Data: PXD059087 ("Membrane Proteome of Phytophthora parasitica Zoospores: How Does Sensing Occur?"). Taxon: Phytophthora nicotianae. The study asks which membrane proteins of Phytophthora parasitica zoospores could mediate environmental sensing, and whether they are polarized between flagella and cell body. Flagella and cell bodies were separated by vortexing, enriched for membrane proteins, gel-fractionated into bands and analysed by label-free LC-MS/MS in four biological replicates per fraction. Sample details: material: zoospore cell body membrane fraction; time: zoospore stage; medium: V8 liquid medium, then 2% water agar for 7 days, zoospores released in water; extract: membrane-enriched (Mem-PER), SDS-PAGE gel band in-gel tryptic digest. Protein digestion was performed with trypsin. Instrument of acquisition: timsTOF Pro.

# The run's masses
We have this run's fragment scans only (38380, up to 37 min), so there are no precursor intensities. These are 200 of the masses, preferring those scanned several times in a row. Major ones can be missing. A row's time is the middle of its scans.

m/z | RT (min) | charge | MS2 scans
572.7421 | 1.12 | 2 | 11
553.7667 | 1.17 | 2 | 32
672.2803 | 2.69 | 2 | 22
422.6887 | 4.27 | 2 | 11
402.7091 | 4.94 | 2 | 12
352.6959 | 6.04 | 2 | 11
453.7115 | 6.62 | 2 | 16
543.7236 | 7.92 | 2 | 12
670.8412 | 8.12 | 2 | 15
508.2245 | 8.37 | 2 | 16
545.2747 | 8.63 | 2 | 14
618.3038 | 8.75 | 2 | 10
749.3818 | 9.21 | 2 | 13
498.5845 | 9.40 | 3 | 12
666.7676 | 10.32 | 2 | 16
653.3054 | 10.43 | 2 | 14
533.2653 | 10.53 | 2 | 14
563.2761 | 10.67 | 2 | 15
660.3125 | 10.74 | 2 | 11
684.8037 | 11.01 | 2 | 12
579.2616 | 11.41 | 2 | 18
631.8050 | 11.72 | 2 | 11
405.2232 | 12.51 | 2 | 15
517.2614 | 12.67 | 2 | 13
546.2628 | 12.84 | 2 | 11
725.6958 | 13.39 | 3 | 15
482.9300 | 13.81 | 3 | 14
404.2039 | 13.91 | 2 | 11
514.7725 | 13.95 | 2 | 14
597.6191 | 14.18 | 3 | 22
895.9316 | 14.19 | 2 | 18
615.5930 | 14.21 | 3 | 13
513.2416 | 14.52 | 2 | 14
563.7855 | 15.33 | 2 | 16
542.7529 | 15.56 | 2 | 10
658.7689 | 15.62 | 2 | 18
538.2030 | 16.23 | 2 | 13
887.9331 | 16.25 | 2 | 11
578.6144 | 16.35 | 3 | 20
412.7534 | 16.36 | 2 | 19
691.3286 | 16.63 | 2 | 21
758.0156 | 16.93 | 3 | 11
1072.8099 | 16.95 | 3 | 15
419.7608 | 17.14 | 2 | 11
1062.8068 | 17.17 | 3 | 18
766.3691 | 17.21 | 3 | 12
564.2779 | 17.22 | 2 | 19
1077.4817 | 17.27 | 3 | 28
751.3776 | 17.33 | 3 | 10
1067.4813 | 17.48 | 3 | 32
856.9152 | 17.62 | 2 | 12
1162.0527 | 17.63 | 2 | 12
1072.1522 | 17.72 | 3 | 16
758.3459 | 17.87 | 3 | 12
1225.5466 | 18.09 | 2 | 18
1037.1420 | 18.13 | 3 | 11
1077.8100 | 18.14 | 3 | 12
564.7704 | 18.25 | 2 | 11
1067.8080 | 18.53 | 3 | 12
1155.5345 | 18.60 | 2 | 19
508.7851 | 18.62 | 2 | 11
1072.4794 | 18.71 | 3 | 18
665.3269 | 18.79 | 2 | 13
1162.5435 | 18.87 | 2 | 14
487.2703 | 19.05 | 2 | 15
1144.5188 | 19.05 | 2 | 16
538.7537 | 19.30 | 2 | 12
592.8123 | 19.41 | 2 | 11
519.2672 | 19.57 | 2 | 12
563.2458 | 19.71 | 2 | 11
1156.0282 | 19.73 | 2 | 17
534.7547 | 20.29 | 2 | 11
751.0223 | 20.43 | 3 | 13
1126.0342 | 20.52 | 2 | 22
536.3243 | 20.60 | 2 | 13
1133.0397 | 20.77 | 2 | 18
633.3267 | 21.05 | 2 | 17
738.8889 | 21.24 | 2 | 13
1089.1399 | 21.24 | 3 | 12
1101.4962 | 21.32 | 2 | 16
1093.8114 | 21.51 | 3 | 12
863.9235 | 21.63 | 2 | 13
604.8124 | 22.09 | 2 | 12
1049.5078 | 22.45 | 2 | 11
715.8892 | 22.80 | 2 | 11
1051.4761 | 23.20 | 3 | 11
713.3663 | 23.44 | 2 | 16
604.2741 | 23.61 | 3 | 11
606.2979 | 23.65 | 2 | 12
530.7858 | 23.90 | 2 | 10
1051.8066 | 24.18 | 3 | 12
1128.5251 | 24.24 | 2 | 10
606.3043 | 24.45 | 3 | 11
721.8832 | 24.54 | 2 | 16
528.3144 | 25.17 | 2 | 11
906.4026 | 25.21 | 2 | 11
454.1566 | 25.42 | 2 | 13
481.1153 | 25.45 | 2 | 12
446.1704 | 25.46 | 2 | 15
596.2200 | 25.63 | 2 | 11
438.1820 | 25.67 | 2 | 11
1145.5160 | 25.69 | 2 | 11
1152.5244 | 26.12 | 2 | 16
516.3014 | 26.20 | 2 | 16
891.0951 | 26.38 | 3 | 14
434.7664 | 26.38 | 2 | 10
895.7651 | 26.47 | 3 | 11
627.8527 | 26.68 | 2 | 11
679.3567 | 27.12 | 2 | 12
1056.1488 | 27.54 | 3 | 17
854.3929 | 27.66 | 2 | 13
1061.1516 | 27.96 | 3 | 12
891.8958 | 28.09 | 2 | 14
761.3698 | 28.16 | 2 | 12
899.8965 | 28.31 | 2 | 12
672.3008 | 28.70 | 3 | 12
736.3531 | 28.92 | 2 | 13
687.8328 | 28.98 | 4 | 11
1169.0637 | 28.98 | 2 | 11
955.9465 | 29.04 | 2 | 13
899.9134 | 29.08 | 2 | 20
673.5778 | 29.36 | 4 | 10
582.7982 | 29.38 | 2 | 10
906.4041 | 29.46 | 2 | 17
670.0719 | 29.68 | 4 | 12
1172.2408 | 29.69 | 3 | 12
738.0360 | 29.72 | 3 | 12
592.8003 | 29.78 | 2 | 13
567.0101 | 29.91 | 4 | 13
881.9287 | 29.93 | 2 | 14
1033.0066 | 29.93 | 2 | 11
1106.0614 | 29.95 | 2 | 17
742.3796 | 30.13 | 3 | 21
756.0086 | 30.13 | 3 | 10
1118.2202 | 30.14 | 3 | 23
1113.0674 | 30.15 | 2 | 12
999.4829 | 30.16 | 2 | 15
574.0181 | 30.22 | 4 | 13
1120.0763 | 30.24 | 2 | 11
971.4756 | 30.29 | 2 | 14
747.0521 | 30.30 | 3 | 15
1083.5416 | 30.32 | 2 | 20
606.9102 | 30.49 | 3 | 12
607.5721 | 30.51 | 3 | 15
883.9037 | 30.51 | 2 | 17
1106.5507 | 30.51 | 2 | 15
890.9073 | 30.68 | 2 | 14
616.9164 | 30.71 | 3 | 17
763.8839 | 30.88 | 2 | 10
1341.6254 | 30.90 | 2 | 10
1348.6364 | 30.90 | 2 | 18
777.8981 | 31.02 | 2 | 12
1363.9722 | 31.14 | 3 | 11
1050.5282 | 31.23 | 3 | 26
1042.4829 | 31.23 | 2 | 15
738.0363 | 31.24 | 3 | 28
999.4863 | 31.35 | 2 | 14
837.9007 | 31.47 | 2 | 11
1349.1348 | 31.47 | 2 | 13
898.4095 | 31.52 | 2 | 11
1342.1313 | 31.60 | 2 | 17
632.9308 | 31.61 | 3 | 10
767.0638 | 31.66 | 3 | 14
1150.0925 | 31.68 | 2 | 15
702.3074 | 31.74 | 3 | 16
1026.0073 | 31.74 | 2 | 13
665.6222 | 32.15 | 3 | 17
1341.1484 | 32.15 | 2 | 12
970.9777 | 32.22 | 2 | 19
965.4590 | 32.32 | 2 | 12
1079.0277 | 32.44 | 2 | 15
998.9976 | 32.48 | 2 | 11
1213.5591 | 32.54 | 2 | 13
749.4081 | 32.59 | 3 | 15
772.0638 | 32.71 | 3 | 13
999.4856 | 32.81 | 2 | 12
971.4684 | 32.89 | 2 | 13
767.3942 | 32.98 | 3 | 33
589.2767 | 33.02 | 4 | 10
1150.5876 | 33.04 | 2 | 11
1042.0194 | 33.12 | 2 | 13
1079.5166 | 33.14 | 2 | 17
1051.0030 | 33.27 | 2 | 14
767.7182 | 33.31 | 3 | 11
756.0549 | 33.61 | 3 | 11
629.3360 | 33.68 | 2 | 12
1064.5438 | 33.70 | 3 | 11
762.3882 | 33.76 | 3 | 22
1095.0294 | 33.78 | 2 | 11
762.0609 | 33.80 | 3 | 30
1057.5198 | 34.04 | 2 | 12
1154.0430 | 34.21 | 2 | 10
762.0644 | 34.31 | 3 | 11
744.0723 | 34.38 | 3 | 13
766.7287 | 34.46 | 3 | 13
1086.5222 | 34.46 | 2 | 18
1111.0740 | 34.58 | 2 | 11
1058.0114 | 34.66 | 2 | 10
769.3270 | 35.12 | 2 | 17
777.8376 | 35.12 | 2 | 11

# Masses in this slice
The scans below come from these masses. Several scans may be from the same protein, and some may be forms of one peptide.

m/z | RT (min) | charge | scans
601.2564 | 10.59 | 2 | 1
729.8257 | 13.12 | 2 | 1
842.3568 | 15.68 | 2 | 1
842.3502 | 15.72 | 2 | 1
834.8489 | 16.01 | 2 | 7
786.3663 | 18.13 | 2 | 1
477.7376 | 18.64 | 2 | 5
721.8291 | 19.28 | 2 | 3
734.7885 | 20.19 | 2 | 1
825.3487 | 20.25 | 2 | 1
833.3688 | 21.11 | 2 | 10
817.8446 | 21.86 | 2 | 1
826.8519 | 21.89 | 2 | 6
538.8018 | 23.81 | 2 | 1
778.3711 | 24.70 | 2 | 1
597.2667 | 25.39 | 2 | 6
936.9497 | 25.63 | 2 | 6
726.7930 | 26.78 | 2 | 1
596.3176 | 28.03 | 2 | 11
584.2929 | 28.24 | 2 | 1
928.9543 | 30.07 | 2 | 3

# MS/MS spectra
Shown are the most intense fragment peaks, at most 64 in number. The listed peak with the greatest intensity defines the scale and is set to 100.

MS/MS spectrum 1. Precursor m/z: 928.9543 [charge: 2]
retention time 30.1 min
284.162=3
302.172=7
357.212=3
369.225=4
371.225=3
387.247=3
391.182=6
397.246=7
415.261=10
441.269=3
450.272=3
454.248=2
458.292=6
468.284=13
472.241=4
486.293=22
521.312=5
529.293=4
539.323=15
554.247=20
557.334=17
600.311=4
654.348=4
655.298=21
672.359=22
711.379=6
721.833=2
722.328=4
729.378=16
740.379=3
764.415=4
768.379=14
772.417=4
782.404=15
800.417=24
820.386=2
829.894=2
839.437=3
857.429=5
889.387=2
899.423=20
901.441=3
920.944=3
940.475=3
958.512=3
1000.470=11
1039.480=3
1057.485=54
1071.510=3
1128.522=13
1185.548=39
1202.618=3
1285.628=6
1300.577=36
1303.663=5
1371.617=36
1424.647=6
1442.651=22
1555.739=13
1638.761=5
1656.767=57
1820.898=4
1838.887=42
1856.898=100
Possible peptides:
- TVTLAADGAGTMLTYEDK | secure
Fragment annotation: 391.182 [y3] | 554.247 [y4] | 655.298 [y5] | 768.379 [y6] | 899.423 [y7] | 1000.470 [y8] | 1057.485 [y9] | 1128.522 [y10] | 1185.548 [y11] | 1300.577 [y12] | 1371.617 [y13] | 1442.651 [y14] | 721.833 [y14++] | 1555.739 [y15] | 1656.767 [y16] | 302.172 [b3] | 415.261 [b4] | 486.293 [b5] | 557.334 [b6] | 672.359 [b7] | 729.378 [b8] | 800.417 [b9] | 857.429 [b10] | 1202.618 [b13] | 1303.663 [b14] | 1039.480 [y9-H2O] | 1424.647 [y14-H2O] | 1638.761 [y16-H2O] | 820.386 [y16-NH3++] | 284.162 [b3-H2O] | 397.246 [b4-H2O] | 468.284 [b5-H2O] | 539.323 [b6-H2O] | 654.348 [b7-H2O] | 711.379 [b8-H2O] | 782.404 [b9-H2O] | 839.437 [b10-H2O] | 940.475 [b11-H2O] | 1071.510 [b12-H2O] | 772.417 [a9] | 1856.898 [prec] | 357.212 [internal-TLAA]

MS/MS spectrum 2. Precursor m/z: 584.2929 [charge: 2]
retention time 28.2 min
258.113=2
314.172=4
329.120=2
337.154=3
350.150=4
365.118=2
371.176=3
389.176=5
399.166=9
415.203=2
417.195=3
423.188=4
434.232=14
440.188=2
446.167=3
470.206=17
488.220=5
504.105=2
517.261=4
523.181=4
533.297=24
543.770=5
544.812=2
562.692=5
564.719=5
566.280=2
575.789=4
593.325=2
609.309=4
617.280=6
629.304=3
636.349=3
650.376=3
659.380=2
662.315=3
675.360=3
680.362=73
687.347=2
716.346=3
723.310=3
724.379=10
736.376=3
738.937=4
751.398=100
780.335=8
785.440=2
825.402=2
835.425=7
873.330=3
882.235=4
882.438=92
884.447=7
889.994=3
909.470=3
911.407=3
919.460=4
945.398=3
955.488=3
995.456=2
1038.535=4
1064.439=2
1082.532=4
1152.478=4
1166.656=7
Possible peptides:
- EGVMAFVADTK | secure
Fragment annotation: 434.232 [y4] | 533.297 [y5] | 680.362 [y6] | 751.398 [y7] | 882.438 [y8] | 1038.535 [y10] | 488.220 [b5] | 417.195 [y4-NH3] | 399.166 [b4-H2O] | 470.206 [b5-H2O] | 617.280 [b6-H2O] | 716.346 [b7-H2O] | 575.789 [prec-NH3++]

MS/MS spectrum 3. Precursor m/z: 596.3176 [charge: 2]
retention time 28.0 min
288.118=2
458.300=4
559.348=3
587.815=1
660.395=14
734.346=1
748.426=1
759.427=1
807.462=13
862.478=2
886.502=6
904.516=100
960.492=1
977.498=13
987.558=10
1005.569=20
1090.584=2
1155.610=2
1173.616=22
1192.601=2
Possible peptides:
- DATPFTTPLTK | secure
Fragment annotation: 458.300 [y4] | 559.348 [y5] | 660.395 [y6] | 807.462 [y7] | 904.516 [y8] | 1005.569 [y9] | 288.118 [b3] | 734.346 [b7] | 886.502 [y8-H2O] | 987.558 [y9-H2O]

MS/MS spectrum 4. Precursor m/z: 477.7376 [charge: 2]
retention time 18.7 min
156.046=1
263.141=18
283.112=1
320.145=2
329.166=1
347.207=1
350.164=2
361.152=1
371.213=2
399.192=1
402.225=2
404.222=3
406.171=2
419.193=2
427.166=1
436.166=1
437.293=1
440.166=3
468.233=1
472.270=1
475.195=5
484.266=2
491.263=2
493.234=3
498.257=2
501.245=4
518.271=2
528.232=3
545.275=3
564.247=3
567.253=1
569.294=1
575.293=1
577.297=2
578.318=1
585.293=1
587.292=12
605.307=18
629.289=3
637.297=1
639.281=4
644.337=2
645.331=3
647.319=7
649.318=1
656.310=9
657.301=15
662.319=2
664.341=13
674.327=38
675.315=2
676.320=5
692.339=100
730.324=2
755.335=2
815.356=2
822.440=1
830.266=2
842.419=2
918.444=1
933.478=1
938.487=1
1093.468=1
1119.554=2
Possible peptides:
- KAFGNSSPF | secure
Fragment annotation: 263.141 [y2] | 755.335 [y7] | 347.207 [b3] | 404.222 [b4] | 518.271 [b5] | 605.307 [b6] | 692.339 [b7] | 419.193 [y4-H2O] | 501.245 [b5-NH3] | 587.292 [b6-H2O] | 674.327 [b7-H2O] | 675.315 [b7-NH3] | 664.341 [a7] | 406.171 [internal-FGNS]

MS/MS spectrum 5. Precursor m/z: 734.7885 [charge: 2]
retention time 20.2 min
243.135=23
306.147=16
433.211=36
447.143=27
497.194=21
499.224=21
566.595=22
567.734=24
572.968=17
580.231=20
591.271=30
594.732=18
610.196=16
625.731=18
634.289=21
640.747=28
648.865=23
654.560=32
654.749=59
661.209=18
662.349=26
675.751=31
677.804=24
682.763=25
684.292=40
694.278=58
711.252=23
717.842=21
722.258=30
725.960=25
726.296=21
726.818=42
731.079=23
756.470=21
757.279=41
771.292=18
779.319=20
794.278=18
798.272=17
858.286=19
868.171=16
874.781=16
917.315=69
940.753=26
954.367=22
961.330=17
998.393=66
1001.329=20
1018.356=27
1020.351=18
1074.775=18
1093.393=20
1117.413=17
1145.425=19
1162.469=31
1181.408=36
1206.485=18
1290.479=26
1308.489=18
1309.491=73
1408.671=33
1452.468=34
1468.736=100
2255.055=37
Possible peptides:
- SISYTC(cam)GNDYM(ox)AA | secure
Fragment annotation: 757.279 [y7] | 917.315 [y8] | 1018.356 [y9] | 1181.408 [y10] | 998.393 [b9] | 1308.489 [b11] | 954.367 [y9-CH4SO] | 1001.329 [y9-NH3] | 433.211 [b4-H2O] | 694.278 [b6-H2O] | 1290.479 [b11-H2O]

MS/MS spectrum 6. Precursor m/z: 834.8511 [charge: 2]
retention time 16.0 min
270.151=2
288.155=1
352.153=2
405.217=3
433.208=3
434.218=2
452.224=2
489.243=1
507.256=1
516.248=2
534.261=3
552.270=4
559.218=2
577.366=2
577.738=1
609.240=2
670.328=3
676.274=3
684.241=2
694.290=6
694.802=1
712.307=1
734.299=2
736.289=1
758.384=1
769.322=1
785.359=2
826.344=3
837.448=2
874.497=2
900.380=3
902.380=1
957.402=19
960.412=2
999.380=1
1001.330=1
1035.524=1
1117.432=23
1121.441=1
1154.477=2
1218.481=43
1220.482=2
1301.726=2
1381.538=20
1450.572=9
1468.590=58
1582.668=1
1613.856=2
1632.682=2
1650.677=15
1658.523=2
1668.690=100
Compared with scan 5, the neutral mass is about 200.13 Da heavier. Moved by the same mass: scan 5's y7 to 957.402 (y9 here), y8 to 1117.432 (y10 here), y9 to 1218.481 (y11 here), y10 to 1381.538 (y12 here).
Possible peptides:
- SISYTC(cam)GN(deam)DYM(ox)AAAK | secure
Fragment annotation: 507.256 [y5] | 670.328 [y6] | 785.359 [y7] | 900.380 [y8] | 957.402 [y9] | 1117.432 [y10] | 559.218 [y10++] | 1218.481 [y11] | 1381.538 [y12] | 1468.590 [y13] | 288.155 [b3] | 552.270 [b5] | 712.307 [b6] | 769.322 [b7] | 999.380 [b9] | 1154.477 [y11-CH4SO] | 1450.572 [y13-H2O] | 433.208 [b4-H2O] | 534.261 [b5-H2O] | 694.290 [b6-H2O] | 826.344 [prec-NH3++] | 1668.690 [prec] | 352.153 [internal-SYT]

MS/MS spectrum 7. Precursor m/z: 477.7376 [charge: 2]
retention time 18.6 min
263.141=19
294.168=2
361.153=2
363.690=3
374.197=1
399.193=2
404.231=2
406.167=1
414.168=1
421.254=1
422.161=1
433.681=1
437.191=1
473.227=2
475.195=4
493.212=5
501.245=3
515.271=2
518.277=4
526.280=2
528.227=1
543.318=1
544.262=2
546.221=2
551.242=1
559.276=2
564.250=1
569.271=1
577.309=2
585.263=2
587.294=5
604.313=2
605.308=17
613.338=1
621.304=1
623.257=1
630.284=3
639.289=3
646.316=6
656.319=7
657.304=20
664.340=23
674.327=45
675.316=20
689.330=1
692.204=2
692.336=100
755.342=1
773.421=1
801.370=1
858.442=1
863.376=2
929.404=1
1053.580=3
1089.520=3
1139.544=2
The same precursor as scan 4 and at about the same time. Shared peaks include that scan's b4, b5, b6, b7, y2 and y7.
Possible peptides:
- KAFGNSSPF | secure
Fragment annotation: 263.141 [y2] | 551.242 [y5] | 755.342 [y7] | 404.231 [b4] | 518.277 [b5] | 605.308 [b6] | 692.336 [b7] | 501.245 [b5-NH3] | 587.294 [b6-H2O] | 674.327 [b7-H2O] | 675.316 [b7-NH3] | 577.309 [a6]

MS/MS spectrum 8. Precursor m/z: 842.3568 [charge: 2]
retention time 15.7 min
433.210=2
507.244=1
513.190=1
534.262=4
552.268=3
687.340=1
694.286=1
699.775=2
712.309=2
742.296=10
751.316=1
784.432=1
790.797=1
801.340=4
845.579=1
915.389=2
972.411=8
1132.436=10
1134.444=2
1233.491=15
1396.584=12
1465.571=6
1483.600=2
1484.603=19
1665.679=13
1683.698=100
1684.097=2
Possible peptides:
- SISYTC(cam)GNDYM(diox)AAAK | outside chance
Fragment annotation: 801.340 [y7] | 915.389 [y8] | 972.411 [y9] | 1132.436 [y10] | 1233.491 [y11] | 742.296 [y13++] | 552.268 [b5] | 1465.571 [y13-H2O] | 433.210 [b4-H2O] | 534.262 [b5-H2O] | 694.286 [b6-H2O] | 751.316 [b7-H2O] | 1683.698 [prec]

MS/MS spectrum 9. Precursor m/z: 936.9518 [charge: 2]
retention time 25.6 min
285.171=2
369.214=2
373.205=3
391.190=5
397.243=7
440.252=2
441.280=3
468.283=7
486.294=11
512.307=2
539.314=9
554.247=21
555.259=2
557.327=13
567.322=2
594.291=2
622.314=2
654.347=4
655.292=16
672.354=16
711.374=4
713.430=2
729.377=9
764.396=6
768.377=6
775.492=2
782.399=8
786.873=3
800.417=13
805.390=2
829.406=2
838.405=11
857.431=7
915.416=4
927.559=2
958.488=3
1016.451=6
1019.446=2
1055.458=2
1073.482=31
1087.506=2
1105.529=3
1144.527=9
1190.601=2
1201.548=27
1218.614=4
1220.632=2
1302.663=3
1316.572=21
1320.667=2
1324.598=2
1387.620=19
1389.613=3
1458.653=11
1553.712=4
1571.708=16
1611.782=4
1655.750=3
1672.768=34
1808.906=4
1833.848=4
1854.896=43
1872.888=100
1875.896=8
Against scan 1, the neutral mass is about 16.00 Da heavier. Recurring here: scan 1's b7, b8, b9, b10, y3, y4, y5 and y6. Shifted by that mass: that scan's b13 to 1218.614, y7 to 915.416, y8 to 1016.451, y9 to 1073.482, y10 to 1144.527.
Possible peptides:
- TVTLAADGAGTM(ox)LTYEDK | secure
Fragment annotation: 391.190 [y3] | 554.247 [y4] | 655.292 [y5] | 768.377 [y6] | 915.416 [y7] | 1016.451 [y8] | 1073.482 [y9] | 1144.527 [y10] | 1201.548 [y11] | 1316.572 [y12] | 1387.620 [y13] | 1458.653 [y14] | 1571.708 [y15] | 1672.768 [y16] | 486.294 [b5] | 557.327 [b6] | 672.354 [b7] | 729.377 [b8] | 800.417 [b9] | 857.431 [b10] | 958.488 [b11] | 1105.529 [b12] | 1218.614 [b13] | 1611.782 [b16] | 1055.458 [y9-H2O] | 1553.712 [y15-H2O] | 1655.750 [y16-NH3] | 397.243 [b4-H2O] | 468.283 [b5-H2O] | 539.314 [b6-H2O] | 654.347 [b7-H2O] | 711.374 [b8-H2O] | 782.399 [b9-H2O] | 1087.506 [b12-H2O] | 1872.888 [prec]

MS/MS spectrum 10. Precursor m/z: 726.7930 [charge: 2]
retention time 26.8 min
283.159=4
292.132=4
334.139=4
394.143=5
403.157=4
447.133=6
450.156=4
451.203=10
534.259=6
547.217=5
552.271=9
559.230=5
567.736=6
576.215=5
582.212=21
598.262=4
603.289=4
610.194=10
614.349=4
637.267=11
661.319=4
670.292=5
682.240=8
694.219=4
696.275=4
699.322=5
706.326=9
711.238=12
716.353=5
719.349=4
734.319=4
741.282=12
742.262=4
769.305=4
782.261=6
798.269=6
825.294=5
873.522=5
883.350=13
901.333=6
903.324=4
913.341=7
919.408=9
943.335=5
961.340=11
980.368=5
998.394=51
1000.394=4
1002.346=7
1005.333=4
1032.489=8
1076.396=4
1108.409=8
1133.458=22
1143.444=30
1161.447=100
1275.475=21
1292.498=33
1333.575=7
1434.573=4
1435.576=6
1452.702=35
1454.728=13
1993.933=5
Compared with scan 5, the neutral mass is about 15.99 Da lighter. Recurring here: scan 5's b9. Moved by the same mass: scan 5's b11 to 1292.498, y7 to 741.282, y8 to 901.333, y9 to 1002.346.
Possible peptides:
- SISYTC(cam)GNDYMAA | secure
Fragment annotation: 292.132 [y3] | 741.282 [y7] | 901.333 [y8] | 1002.346 [y9] | 552.271 [b5] | 769.305 [b7] | 883.350 [b8] | 998.394 [b9] | 1161.447 [b10] | 1292.498 [b11] | 534.259 [b5-H2O] | 980.368 [b9-H2O] | 1143.444 [b10-H2O] | 1275.475 [b11-NH3] | 1133.458 [a10]

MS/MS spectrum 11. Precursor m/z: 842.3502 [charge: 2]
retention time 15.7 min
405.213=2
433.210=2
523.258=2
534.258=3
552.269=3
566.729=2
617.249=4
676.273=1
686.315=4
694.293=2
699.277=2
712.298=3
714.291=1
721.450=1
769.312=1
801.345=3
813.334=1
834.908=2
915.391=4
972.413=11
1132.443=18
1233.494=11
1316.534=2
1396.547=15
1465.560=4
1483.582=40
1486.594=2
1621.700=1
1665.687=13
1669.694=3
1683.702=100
Against scan 10, this peptide measures about 231.11 Da heavier. Recurring here: that scan's b5 and b7. Moved by the same mass: that scan's y3 to 523.258 (y5 here), y7 to 972.413 (y9 here), y8 to 1132.443 (y10 here).
Possible peptides:
- SISYTC(cam)GNDYM(diox)AAAK | probable
Fragment annotation: 523.258 [y5] | 686.315 [y6] | 801.345 [y7] | 915.391 [y8] | 972.413 [y9] | 1132.443 [y10] | 566.729 [y10++] | 1233.494 [y11] | 617.249 [y11++] | 1396.547 [y12] | 1483.582 [y13] | 552.269 [b5] | 712.298 [b6] | 769.312 [b7] | 1465.560 [y13-H2O] | 433.210 [b4-H2O] | 534.258 [b5-H2O] | 694.293 [b6-H2O] | 1683.702 [prec]

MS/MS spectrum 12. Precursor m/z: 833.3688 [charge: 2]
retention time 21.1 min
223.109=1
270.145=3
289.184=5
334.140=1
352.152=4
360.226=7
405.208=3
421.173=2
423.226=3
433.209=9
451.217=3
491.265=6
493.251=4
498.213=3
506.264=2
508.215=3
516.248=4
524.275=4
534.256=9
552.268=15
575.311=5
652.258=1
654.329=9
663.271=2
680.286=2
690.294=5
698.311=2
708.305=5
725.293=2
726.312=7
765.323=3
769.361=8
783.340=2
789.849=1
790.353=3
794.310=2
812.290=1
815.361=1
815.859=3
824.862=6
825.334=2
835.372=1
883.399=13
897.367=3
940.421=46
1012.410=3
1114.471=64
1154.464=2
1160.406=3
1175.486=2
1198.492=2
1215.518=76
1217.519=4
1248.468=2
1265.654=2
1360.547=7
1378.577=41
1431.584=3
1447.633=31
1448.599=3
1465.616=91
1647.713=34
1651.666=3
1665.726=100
Relative to scan 11, this peptide measures about 17.96 Da lighter. The peaks in common include scan 11's b5. Shifted by that mass: that scan's y10 to 1114.471, y11 to 1215.518, y12 to 1378.577, y13 to 1465.616.
Possible peptides:
- SISYTC(pam)GNDYMAAAK | probable
Fragment annotation: 289.184 [y3] | 360.226 [y4] | 491.265 [y5] | 654.329 [y6] | 769.361 [y7] | 883.399 [y8] | 940.421 [y9] | 1114.471 [y10] | 1215.518 [y11] | 1378.577 [y12] | 1465.616 [y13] | 789.849 [y14++] | 451.217 [b4] | 552.268 [b5] | 726.312 [b6] | 783.340 [b7] | 897.367 [b8] | 1012.410 [b9] | 1175.486 [b10] | 1448.599 [b13] | 1198.492 [y11-NH3] | 1360.547 [y12-H2O] | 270.145 [b3-H2O] | 433.209 [b4-H2O] | 534.256 [b5-H2O] | 708.305 [b6-H2O] | 765.323 [b7-H2O] | 1431.584 [b13-NH3] | 423.226 [a4] | 524.275 [a5] | 824.862 [prec-NH3++] | 1665.726 [prec] | 334.140 [internal-SYT-H2O] | 352.152 [internal-SYT] | 790.353 [y14++ M+1]

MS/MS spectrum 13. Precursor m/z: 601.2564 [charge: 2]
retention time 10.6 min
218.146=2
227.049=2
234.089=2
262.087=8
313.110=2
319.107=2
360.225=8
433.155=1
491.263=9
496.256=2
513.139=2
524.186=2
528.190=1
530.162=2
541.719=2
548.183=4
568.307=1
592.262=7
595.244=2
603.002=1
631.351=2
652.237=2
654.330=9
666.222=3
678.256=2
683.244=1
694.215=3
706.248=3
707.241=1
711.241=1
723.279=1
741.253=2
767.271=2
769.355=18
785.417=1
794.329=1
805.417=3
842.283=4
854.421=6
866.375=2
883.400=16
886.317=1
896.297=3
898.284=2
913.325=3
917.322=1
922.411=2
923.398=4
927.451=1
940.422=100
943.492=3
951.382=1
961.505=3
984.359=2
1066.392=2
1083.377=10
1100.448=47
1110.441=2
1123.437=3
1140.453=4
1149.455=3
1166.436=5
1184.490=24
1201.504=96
Against scan 12, this peptide measures about 464.22 Da lighter. The peaks in common include that scan's y4, y5, y6, y7, y8 and y9. Moved by the same mass: scan 12's b6 to 262.087 (b2 here), b7 to 319.107 (b3 here), b9 to 548.183 (b5 here), b13 to 984.359 (b9 here).
Possible peptides:
- TC(cam)GNDYMAAAK | secure
Fragment annotation: 218.146 [y2] | 360.225 [y4] | 491.263 [y5] | 654.330 [y6] | 769.355 [y7] | 883.400 [y8] | 940.422 [y9] | 1100.448 [y10] | 262.087 [b2] | 319.107 [b3] | 433.155 [b4] | 548.183 [b5] | 711.241 [b6] | 842.283 [b7] | 913.325 [b8] | 984.359 [b9] | 866.375 [y8-NH3] | 922.411 [y9-H2O] | 923.398 [y9-NH3] | 541.719 [y10-H2O++] | 530.162 [b5-H2O] | 694.215 [b6-NH3] | 896.297 [b8-NH3] | 234.089 [a2] | 683.244 [a6] | 1201.504 [prec] | 524.186 [internal-NDYM]

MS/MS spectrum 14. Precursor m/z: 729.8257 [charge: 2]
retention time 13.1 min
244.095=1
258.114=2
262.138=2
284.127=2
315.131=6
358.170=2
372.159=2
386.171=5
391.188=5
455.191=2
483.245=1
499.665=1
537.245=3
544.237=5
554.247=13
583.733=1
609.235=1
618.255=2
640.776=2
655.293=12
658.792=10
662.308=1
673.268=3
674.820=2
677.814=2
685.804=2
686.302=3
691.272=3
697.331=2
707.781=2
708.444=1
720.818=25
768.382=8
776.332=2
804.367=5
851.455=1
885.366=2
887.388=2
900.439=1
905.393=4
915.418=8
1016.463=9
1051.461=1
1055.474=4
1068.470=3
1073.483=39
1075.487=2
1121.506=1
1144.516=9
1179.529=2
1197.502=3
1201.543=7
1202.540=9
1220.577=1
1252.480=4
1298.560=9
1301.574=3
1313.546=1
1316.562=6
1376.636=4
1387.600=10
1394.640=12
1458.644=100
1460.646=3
Relative to scan 9, the neutral mass is about 414.25 Da lighter. The peaks in common include scan 9's y6, y7, y8, y9, y10, y11, y12 and y13. Moved by the same mass: that scan's b8 to 315.131 (b4 here), b9 to 386.171 (b5 here), b11 to 544.237 (b7 here), b12 to 691.272 (b8 here), b13 to 804.367 (b9 here).
Possible peptides:
- AADGAGTM(ox)LTYEDK | secure
Fragment annotation: 262.138 [y2] | 391.188 [y3] | 554.247 [y4] | 655.293 [y5] | 768.382 [y6] | 915.418 [y7] | 1016.463 [y8] | 1073.483 [y9] | 537.245 [y9++] | 1144.516 [y10] | 1201.543 [y11] | 1316.562 [y12] | 658.792 [y12++] | 1387.600 [y13] | 315.131 [b4] | 386.171 [b5] | 544.237 [b7] | 691.272 [b8] | 804.367 [b9] | 905.393 [b10] | 1068.470 [b11] | 1197.502 [b12] | 1055.474 [y9-H2O] | 1298.560 [y12-H2O] | 685.804 [y13-NH3++] | 673.268 [b8-H2O] | 887.388 [b10-H2O] | 358.170 [a5] | 720.818 [prec-H2O++] | 1458.644 [prec] | 244.095 [internal-ADG] | 1202.540 [y11 M+1]

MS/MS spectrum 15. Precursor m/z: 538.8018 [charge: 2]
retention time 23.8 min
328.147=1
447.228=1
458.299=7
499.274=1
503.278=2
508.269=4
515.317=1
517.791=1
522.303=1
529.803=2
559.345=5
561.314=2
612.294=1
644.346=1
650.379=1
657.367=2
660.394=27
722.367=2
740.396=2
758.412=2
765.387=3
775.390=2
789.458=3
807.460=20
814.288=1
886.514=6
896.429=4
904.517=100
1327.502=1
Against scan 3, the neutral mass is about 115.03 Da lighter. The peaks in common include that scan's y4, y5, y6, y7 and y8.
Possible peptides:
- ATPFTTPLTK | secure
Fragment annotation: 458.299 [y4] | 559.345 [y5] | 660.394 [y6] | 807.460 [y7] | 904.517 [y8] | 503.278 [y9++] | 789.458 [y7-H2O] | 886.514 [y8-H2O] | 529.803 [prec-H2O++]

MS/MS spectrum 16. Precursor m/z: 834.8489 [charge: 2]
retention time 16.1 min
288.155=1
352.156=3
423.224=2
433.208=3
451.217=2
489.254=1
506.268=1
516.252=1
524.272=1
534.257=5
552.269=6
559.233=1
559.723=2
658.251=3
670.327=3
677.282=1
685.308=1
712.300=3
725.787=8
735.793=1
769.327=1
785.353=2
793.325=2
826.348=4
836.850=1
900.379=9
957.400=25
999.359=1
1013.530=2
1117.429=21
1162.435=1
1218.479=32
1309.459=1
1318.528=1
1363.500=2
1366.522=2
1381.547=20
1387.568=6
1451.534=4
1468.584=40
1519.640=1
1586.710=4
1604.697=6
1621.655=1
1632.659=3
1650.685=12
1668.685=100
Same precursor as scan 6 and at about the same time. Shared peaks include scan 6's y6, y7, y8, y9, y10, y11, y12 and y13.
Possible peptides:
- SISYTC(cam)GN(deam)DYM(ox)AAAK | secure
Fragment annotation: 670.327 [y6] | 785.353 [y7] | 900.379 [y8] | 957.400 [y9] | 1117.429 [y10] | 1218.479 [y11] | 1381.547 [y12] | 1468.584 [y13] | 288.155 [b3] | 451.217 [b4] | 552.269 [b5] | 712.300 [b6] | 769.327 [b7] | 999.359 [b9] | 1162.435 [b10] | 1309.459 [b11] | 1451.534 [b13] | 725.787 [y13-H2O++] | 433.208 [b4-H2O] | 534.257 [b5-H2O] | 1363.500 [b12-NH3] | 423.224 [a4] | 524.272 [a5] | 826.348 [prec-NH3++] | 1668.685 [prec]

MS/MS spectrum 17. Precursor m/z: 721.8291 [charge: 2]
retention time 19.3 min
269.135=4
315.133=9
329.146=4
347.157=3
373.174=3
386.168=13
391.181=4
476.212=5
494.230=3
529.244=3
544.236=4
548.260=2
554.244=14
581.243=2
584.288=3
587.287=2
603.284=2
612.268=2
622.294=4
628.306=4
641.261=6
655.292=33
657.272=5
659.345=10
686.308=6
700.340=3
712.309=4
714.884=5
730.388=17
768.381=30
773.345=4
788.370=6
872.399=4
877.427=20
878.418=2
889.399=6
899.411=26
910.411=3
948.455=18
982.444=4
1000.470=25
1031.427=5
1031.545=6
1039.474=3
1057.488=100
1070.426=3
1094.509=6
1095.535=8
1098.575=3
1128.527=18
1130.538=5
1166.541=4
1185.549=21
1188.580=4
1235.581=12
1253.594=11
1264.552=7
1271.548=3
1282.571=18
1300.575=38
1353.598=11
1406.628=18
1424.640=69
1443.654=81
Relative to scan 14, this peptide measures about 15.99 Da lighter. Shared peaks include that scan's b4, b5, b7, y3, y4, y5 and y6. Moved by the same mass: that scan's b9 to 788.370, b10 to 889.399, y7 to 899.411, y8 to 1000.470, y9 to 1057.488.
Possible peptides:
- AADGAGTMLTYEDK | secure
Fragment annotation: 391.181 [y3] | 554.244 [y4] | 655.292 [y5] | 768.381 [y6] | 899.411 [y7] | 1000.470 [y8] | 1057.488 [y9] | 529.244 [y9++] | 1128.527 [y10] | 1185.549 [y11] | 1300.575 [y12] | 686.308 [y13++] | 315.133 [b4] | 386.168 [b5] | 544.236 [b7] | 788.370 [b9] | 889.399 [b10] | 373.174 [y3-H2O] | 982.444 [y8-H2O] | 1039.474 [y9-H2O] | 1282.571 [y12-H2O] | 1353.598 [y13-H2O] | 657.272 [b8-H2O]

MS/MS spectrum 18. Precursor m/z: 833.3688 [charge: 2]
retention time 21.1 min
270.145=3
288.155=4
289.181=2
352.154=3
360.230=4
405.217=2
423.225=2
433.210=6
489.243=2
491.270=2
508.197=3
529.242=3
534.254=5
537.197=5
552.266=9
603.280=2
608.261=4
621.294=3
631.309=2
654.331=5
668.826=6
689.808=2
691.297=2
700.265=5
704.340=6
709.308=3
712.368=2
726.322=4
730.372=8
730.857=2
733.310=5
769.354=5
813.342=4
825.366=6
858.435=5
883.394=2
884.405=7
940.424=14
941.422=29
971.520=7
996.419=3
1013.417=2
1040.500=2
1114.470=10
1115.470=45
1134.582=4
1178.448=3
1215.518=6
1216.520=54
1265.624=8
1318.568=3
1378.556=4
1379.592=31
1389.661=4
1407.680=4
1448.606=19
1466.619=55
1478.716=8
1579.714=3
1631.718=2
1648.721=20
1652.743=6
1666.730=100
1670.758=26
Same precursor as scan 12 and at about the same time. Recurring here: that scan's y5, y6, y7, y8, y9, y10, y11 and y12.
Possible peptides:
- SISYTC(pam)GNDYMAAAK | probable
Fragment annotation: 360.230 [y4] | 491.270 [y5] | 654.331 [y6] | 769.354 [y7] | 883.394 [y8] | 940.424 [y9] | 1114.470 [y10] | 1215.518 [y11] | 608.261 [y11++] | 1378.556 [y12] | 733.310 [y13++] | 288.155 [b3] | 552.266 [b5] | 726.322 [b6] | 1448.606 [b13] | 270.145 [b3-H2O] | 433.210 [b4-H2O] | 534.254 [b5-H2O]

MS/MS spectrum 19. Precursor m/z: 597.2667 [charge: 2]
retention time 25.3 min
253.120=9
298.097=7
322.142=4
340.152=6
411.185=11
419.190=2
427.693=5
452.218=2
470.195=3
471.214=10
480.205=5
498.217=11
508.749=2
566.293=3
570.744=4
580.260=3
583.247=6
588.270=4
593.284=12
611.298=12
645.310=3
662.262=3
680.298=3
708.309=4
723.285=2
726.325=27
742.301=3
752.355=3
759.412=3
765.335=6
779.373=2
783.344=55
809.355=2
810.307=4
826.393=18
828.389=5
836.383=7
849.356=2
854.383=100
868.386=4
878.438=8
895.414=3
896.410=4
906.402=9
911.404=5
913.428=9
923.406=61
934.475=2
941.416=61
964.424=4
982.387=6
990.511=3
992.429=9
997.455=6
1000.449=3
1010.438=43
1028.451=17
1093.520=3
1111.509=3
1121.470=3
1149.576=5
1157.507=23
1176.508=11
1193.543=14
Possible peptides:
- C(cam)HLSIDGASSF | secure
Fragment annotation: 253.120 [y2] | 340.152 [y3] | 583.247 [y6] | 298.097 [b2] | 411.185 [b3] | 498.217 [b4] | 611.298 [b5] | 726.325 [b6] | 783.344 [b7] | 854.383 [b8] | 427.693 [b8++] | 941.416 [b9] | 471.214 [b9++] | 1028.451 [b10] | 322.142 [y3-H2O] | 878.438 [y9-H2O] | 480.205 [b4-H2O] | 593.284 [b5-H2O] | 708.309 [b6-H2O] | 765.335 [b7-H2O] | 836.383 [b8-H2O] | 923.406 [b9-H2O] | 1010.438 [b10-H2O] | 826.393 [a8] | 913.428 [a9] | 1000.449 [a10] | 588.270 [prec-H2O++]

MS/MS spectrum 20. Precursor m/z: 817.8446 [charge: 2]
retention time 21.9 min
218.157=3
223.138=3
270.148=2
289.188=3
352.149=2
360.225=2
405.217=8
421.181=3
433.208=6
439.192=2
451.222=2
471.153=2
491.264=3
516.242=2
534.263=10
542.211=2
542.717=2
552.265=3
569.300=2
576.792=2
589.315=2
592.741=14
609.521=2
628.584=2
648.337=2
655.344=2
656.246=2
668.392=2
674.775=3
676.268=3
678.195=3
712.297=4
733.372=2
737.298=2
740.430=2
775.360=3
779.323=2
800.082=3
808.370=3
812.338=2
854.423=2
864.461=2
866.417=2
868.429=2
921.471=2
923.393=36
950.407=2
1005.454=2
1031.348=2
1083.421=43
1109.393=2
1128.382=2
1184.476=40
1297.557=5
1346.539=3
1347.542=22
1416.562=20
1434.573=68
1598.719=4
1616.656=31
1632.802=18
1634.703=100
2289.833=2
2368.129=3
Against scan 12, this peptide measures about 31.05 Da lighter. Shared peaks include that scan's b4, b5, y3, y4 and y5. Shifted by that mass: that scan's y10 to 1083.421, y11 to 1184.476, y12 to 1347.542, y13 to 1434.573.
Possible peptides:
- SISYTC(cam)GN(-nh3)DYMAAAK | favoured
Fragment annotation: 289.188 [y3] | 360.225 [y4] | 491.264 [y5] | 923.393 [y9] | 1083.421 [y10] | 542.211 [y10++] | 1184.476 [y11] | 592.741 [y11++] | 1347.542 [y12] | 1434.573 [y13] | 451.222 [b4] | 552.265 [b5] | 712.297 [b6] | 1416.562 [y13-H2O] | 270.148 [b3-H2O] | 433.208 [b4-H2O] | 534.263 [b5-H2O] | 352.149 [internal-SYT]

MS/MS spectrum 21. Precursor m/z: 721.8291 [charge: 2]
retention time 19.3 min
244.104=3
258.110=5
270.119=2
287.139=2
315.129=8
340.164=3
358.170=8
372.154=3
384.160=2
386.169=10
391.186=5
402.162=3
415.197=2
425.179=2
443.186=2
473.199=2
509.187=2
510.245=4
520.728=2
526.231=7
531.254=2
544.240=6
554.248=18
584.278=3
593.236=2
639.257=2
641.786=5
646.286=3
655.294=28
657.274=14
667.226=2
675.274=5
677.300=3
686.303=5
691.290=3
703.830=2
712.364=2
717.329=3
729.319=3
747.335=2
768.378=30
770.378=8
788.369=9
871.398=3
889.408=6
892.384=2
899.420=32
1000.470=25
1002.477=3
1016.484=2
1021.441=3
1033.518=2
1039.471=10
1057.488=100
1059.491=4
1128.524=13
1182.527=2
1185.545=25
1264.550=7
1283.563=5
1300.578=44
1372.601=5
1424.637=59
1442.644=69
The same precursor as scan 17 and at about the same time. The peaks in common include scan 17's y6, y7, y8, y9, y10, y11, y12 and y13++.
Possible peptides:
- AADGAGTMLTYEDK | secure
Fragment annotation: 391.186 [y3] | 554.248 [y4] | 655.294 [y5] | 768.378 [y6] | 899.420 [y7] | 1000.470 [y8] | 1057.488 [y9] | 1128.524 [y10] | 1185.545 [y11] | 1300.578 [y12] | 686.303 [y13++] | 258.110 [b3] | 315.129 [b4] | 386.169 [b5] | 443.186 [b6] | 544.240 [b7] | 675.274 [b8] | 788.369 [b9] | 889.408 [b10] | 1039.471 [y9-H2O] | 520.728 [y9-NH3++] | 584.278 [y11-H2O++] | 1283.563 [y12-NH3] | 641.786 [y12-H2O++] | 677.300 [y13-H2O++] | 425.179 [b6-H2O] | 526.231 [b7-H2O] | 657.274 [b8-H2O] | 871.398 [b10-H2O] | 358.170 [a5] | 415.197 [a6] | 1442.644 [prec] | 509.187 [internal-TYED]

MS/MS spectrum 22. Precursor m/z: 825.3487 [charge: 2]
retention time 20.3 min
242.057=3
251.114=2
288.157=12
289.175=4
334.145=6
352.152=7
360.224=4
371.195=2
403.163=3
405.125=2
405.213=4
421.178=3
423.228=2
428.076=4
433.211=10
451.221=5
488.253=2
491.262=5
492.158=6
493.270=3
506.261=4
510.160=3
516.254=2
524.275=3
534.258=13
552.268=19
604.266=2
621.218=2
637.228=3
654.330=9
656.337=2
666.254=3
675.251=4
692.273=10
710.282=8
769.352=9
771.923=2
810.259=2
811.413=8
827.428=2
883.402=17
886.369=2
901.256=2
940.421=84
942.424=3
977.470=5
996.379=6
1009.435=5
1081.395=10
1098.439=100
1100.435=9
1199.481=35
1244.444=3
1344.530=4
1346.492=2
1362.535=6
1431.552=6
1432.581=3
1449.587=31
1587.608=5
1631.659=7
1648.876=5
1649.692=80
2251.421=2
Possible peptides:
- SISYTC(cam)GND(-h2o)YM(ox)AAAK | outside chance
Fragment annotation: 360.224 [y4] | 1098.439 [y10] | 1199.481 [y11] | 1362.535 [y12] | 1449.587 [y13] | 288.157 [b3] | 451.221 [b4] | 552.268 [b5] | 1081.395 [y10-NH3] | 1344.530 [y12-H2O] | 1431.552 [y13-H2O] | 433.211 [b4-H2O] | 534.258 [b5-H2O] | 423.228 [a4] | 524.275 [a5] | 1649.692 [prec] | 352.152 [internal-SYT]

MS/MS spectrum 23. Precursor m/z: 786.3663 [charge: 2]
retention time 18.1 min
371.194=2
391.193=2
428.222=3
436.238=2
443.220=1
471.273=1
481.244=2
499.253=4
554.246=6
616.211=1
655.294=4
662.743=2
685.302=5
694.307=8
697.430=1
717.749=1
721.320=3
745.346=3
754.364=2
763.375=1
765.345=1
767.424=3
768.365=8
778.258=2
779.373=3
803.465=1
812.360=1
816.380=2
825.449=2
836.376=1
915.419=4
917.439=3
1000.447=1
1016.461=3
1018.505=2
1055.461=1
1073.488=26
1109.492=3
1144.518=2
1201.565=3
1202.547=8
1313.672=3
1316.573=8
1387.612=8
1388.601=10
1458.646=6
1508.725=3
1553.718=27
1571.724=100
Relative to scan 14, the neutral mass is about 113.08 Da heavier. The peaks in common include that scan's y4, y5, y7, y8, y9, y10, y12 and y13. Moved by the same mass: scan 14's b4 to 428.222 (b5 here), b5 to 499.253 (b6 here), b9 to 917.439 (b10 here).
Possible peptides:
- LAADGAGTM(ox)LTYEDK | secure
Fragment annotation: 554.246 [y4] | 655.294 [y5] | 915.419 [y7] | 1016.461 [y8] | 1073.488 [y9] | 1144.518 [y10] | 1316.573 [y12] | 1387.612 [y13] | 694.307 [y13++] | 1458.646 [y14] | 371.194 [b4] | 428.222 [b5] | 499.253 [b6] | 917.439 [b10] | 1018.505 [b11] | 1055.461 [y9-H2O] | 685.302 [y13-H2O++] | 721.320 [y14-NH3++] | 481.244 [b6-H2O] | 1571.724 [prec]

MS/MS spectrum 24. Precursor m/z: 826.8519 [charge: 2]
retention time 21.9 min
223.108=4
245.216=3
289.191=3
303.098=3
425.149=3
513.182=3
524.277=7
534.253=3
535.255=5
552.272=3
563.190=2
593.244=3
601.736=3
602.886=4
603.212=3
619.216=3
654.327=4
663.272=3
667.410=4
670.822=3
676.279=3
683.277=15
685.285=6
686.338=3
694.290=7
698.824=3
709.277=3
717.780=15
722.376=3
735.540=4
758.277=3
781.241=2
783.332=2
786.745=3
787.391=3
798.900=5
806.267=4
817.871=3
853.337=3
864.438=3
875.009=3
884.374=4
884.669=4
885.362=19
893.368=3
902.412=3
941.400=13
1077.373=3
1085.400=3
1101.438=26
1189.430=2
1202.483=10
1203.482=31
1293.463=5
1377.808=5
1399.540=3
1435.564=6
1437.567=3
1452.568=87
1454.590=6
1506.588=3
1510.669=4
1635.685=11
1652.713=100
Against scan 16, the neutral mass is about 15.99 Da lighter. Recurring here: that scan's b5. Moved by the same mass: that scan's b11 to 1293.463, b13 to 1435.564, y6 to 654.327, y8 to 884.374, y9 to 941.400.
Possible peptides:
- SISYTC(cam)GN(deam)DYMAAAK | probable
Fragment annotation: 289.191 [y3] | 654.327 [y6] | 884.374 [y8] | 941.400 [y9] | 1101.438 [y10] | 1202.483 [y11] | 601.736 [y11++] | 683.277 [y12++] | 1452.568 [y13] | 783.332 [y14++] | 552.272 [b5] | 1293.463 [b11] | 1435.564 [b13] | 1506.588 [b14] | 717.780 [y13-H2O++] | 534.253 [b5-H2O] | 694.290 [b6-H2O] | 425.149 [internal-YTC(cam)]

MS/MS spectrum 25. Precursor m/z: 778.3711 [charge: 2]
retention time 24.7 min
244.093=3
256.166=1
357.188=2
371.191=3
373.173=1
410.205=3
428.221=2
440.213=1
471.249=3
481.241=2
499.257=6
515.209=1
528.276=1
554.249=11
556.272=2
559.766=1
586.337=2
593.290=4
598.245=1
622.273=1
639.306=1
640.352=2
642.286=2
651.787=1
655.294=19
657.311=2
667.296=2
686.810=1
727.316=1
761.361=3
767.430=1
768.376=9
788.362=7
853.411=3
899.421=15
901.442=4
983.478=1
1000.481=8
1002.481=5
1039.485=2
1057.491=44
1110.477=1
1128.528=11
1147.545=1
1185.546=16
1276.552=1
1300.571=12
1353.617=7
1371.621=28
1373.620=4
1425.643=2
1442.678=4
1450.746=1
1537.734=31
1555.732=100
Compared with scan 23, the neutral mass is about 15.99 Da lighter. The peaks in common include scan 23's b4, b5, b6, y4 and y5. Shifted by that mass: that scan's b10 to 901.442, y7 to 899.421, y8 to 1000.481, y9 to 1057.491, y10 to 1128.528.
Possible peptides:
- LAADGAGTMLTYEDK | secure
Fragment annotation: 554.249 [y4] | 655.294 [y5] | 768.376 [y6] | 899.421 [y7] | 1000.481 [y8] | 1057.491 [y9] | 1128.528 [y10] | 1185.546 [y11] | 1300.571 [y12] | 1371.621 [y13] | 256.166 [b3] | 371.191 [b4] | 428.221 [b5] | 499.257 [b6] | 556.272 [b7] | 657.311 [b8] | 788.362 [b9] | 901.442 [b10] | 1002.481 [b11] | 373.173 [y3-H2O] | 1039.485 [y9-H2O] | 642.286 [y12-NH3++] | 1353.617 [y13-H2O] | 1425.643 [y14-NH3] | 410.205 [b5-H2O] | 481.241 [b6-H2O] | 639.306 [b8-H2O] | 1147.545 [b12-H2O] | 528.276 [a7] | 1555.732 [prec] | 244.093 [internal-ADG]

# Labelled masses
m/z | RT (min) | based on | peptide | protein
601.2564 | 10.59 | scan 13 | TC(cam)GNDYMAAAK | Uncharacterized protein (A0A0W8CW84)
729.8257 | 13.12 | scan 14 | AADGAGTM(ox)LTYEDK | Uncharacterized protein (A0A0W8CW84)
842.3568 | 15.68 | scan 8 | SISYTC(cam)GNDYM(diox)AAAK (only a guess) | Uncharacterized protein (A0A0W8CW84), if the peptide is right
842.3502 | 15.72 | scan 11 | SISYTC(cam)GNDYM(diox)AAAK | Uncharacterized protein (A0A0W8CW84)
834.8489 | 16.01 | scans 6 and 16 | SISYTC(cam)GN(deam)DYM(ox)AAAK | Uncharacterized protein (A0A0W8CW84)
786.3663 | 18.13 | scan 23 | LAADGAGTM(ox)LTYEDK | Uncharacterized protein (A0A0W8CW84)
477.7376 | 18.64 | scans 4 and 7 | KAFGNSSPF | Uncharacterized protein (A0A0W8CW84)
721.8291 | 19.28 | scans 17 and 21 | AADGAGTMLTYEDK | Uncharacterized protein (A0A0W8CW84)
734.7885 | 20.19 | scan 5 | SISYTC(cam)GNDYM(ox)AA | Uncharacterized protein (A0A0W8CW84)
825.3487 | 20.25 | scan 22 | SISYTC(cam)GND(-h2o)YM(ox)AAAK (only a guess) | Uncharacterized protein (A0A0W8CW84), if the peptide is right
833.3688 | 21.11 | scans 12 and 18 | SISYTC(pam)GNDYMAAAK | Uncharacterized protein (A0A0W8CW84)
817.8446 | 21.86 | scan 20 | SISYTC(cam)GN(-nh3)DYMAAAK (uncertain) | Uncharacterized protein (A0A0W8CW84), if the peptide is right
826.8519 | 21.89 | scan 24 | SISYTC(cam)GN(deam)DYMAAAK | Uncharacterized protein (A0A0W8CW84)
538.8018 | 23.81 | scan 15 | ATPFTTPLTK | Uncharacterized protein (A0A0W8CW84)
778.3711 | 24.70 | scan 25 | LAADGAGTMLTYEDK | Uncharacterized protein (A0A0W8CW84)
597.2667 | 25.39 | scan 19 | C(cam)HLSIDGASSF | Uncharacterized protein (A0A0W8CW84)
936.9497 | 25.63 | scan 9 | TVTLAADGAGTM(ox)LTYEDK | Uncharacterized protein (A0A0W8CW84)
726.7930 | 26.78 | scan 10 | SISYTC(cam)GNDYMAA | Uncharacterized protein (A0A0W8CW84)
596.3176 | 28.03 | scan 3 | DATPFTTPLTK | Uncharacterized protein (A0A0W8CW84)
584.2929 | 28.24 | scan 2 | EGVMAFVADTK | Uncharacterized protein (A0A0W8CW84)
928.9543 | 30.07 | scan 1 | TVTLAADGAGTMLTYEDK | Uncharacterized protein (A0A0W8CW84)

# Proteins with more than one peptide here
- Scans 1, 2, 3, 4, 5, 6, 7, 9, 10, 11, 12, 13, 14, 15, 16, 17, 18, 19, 21, 23, 24 and 25: 11 peptides of Uncharacterized protein (AM587_10004340, A0A0W8CW84). These scans cover residues 2829-2852, 2868-2907 and 2911-2921 of its 3014 residues. Scans 8, 20 and 22 may belong here too.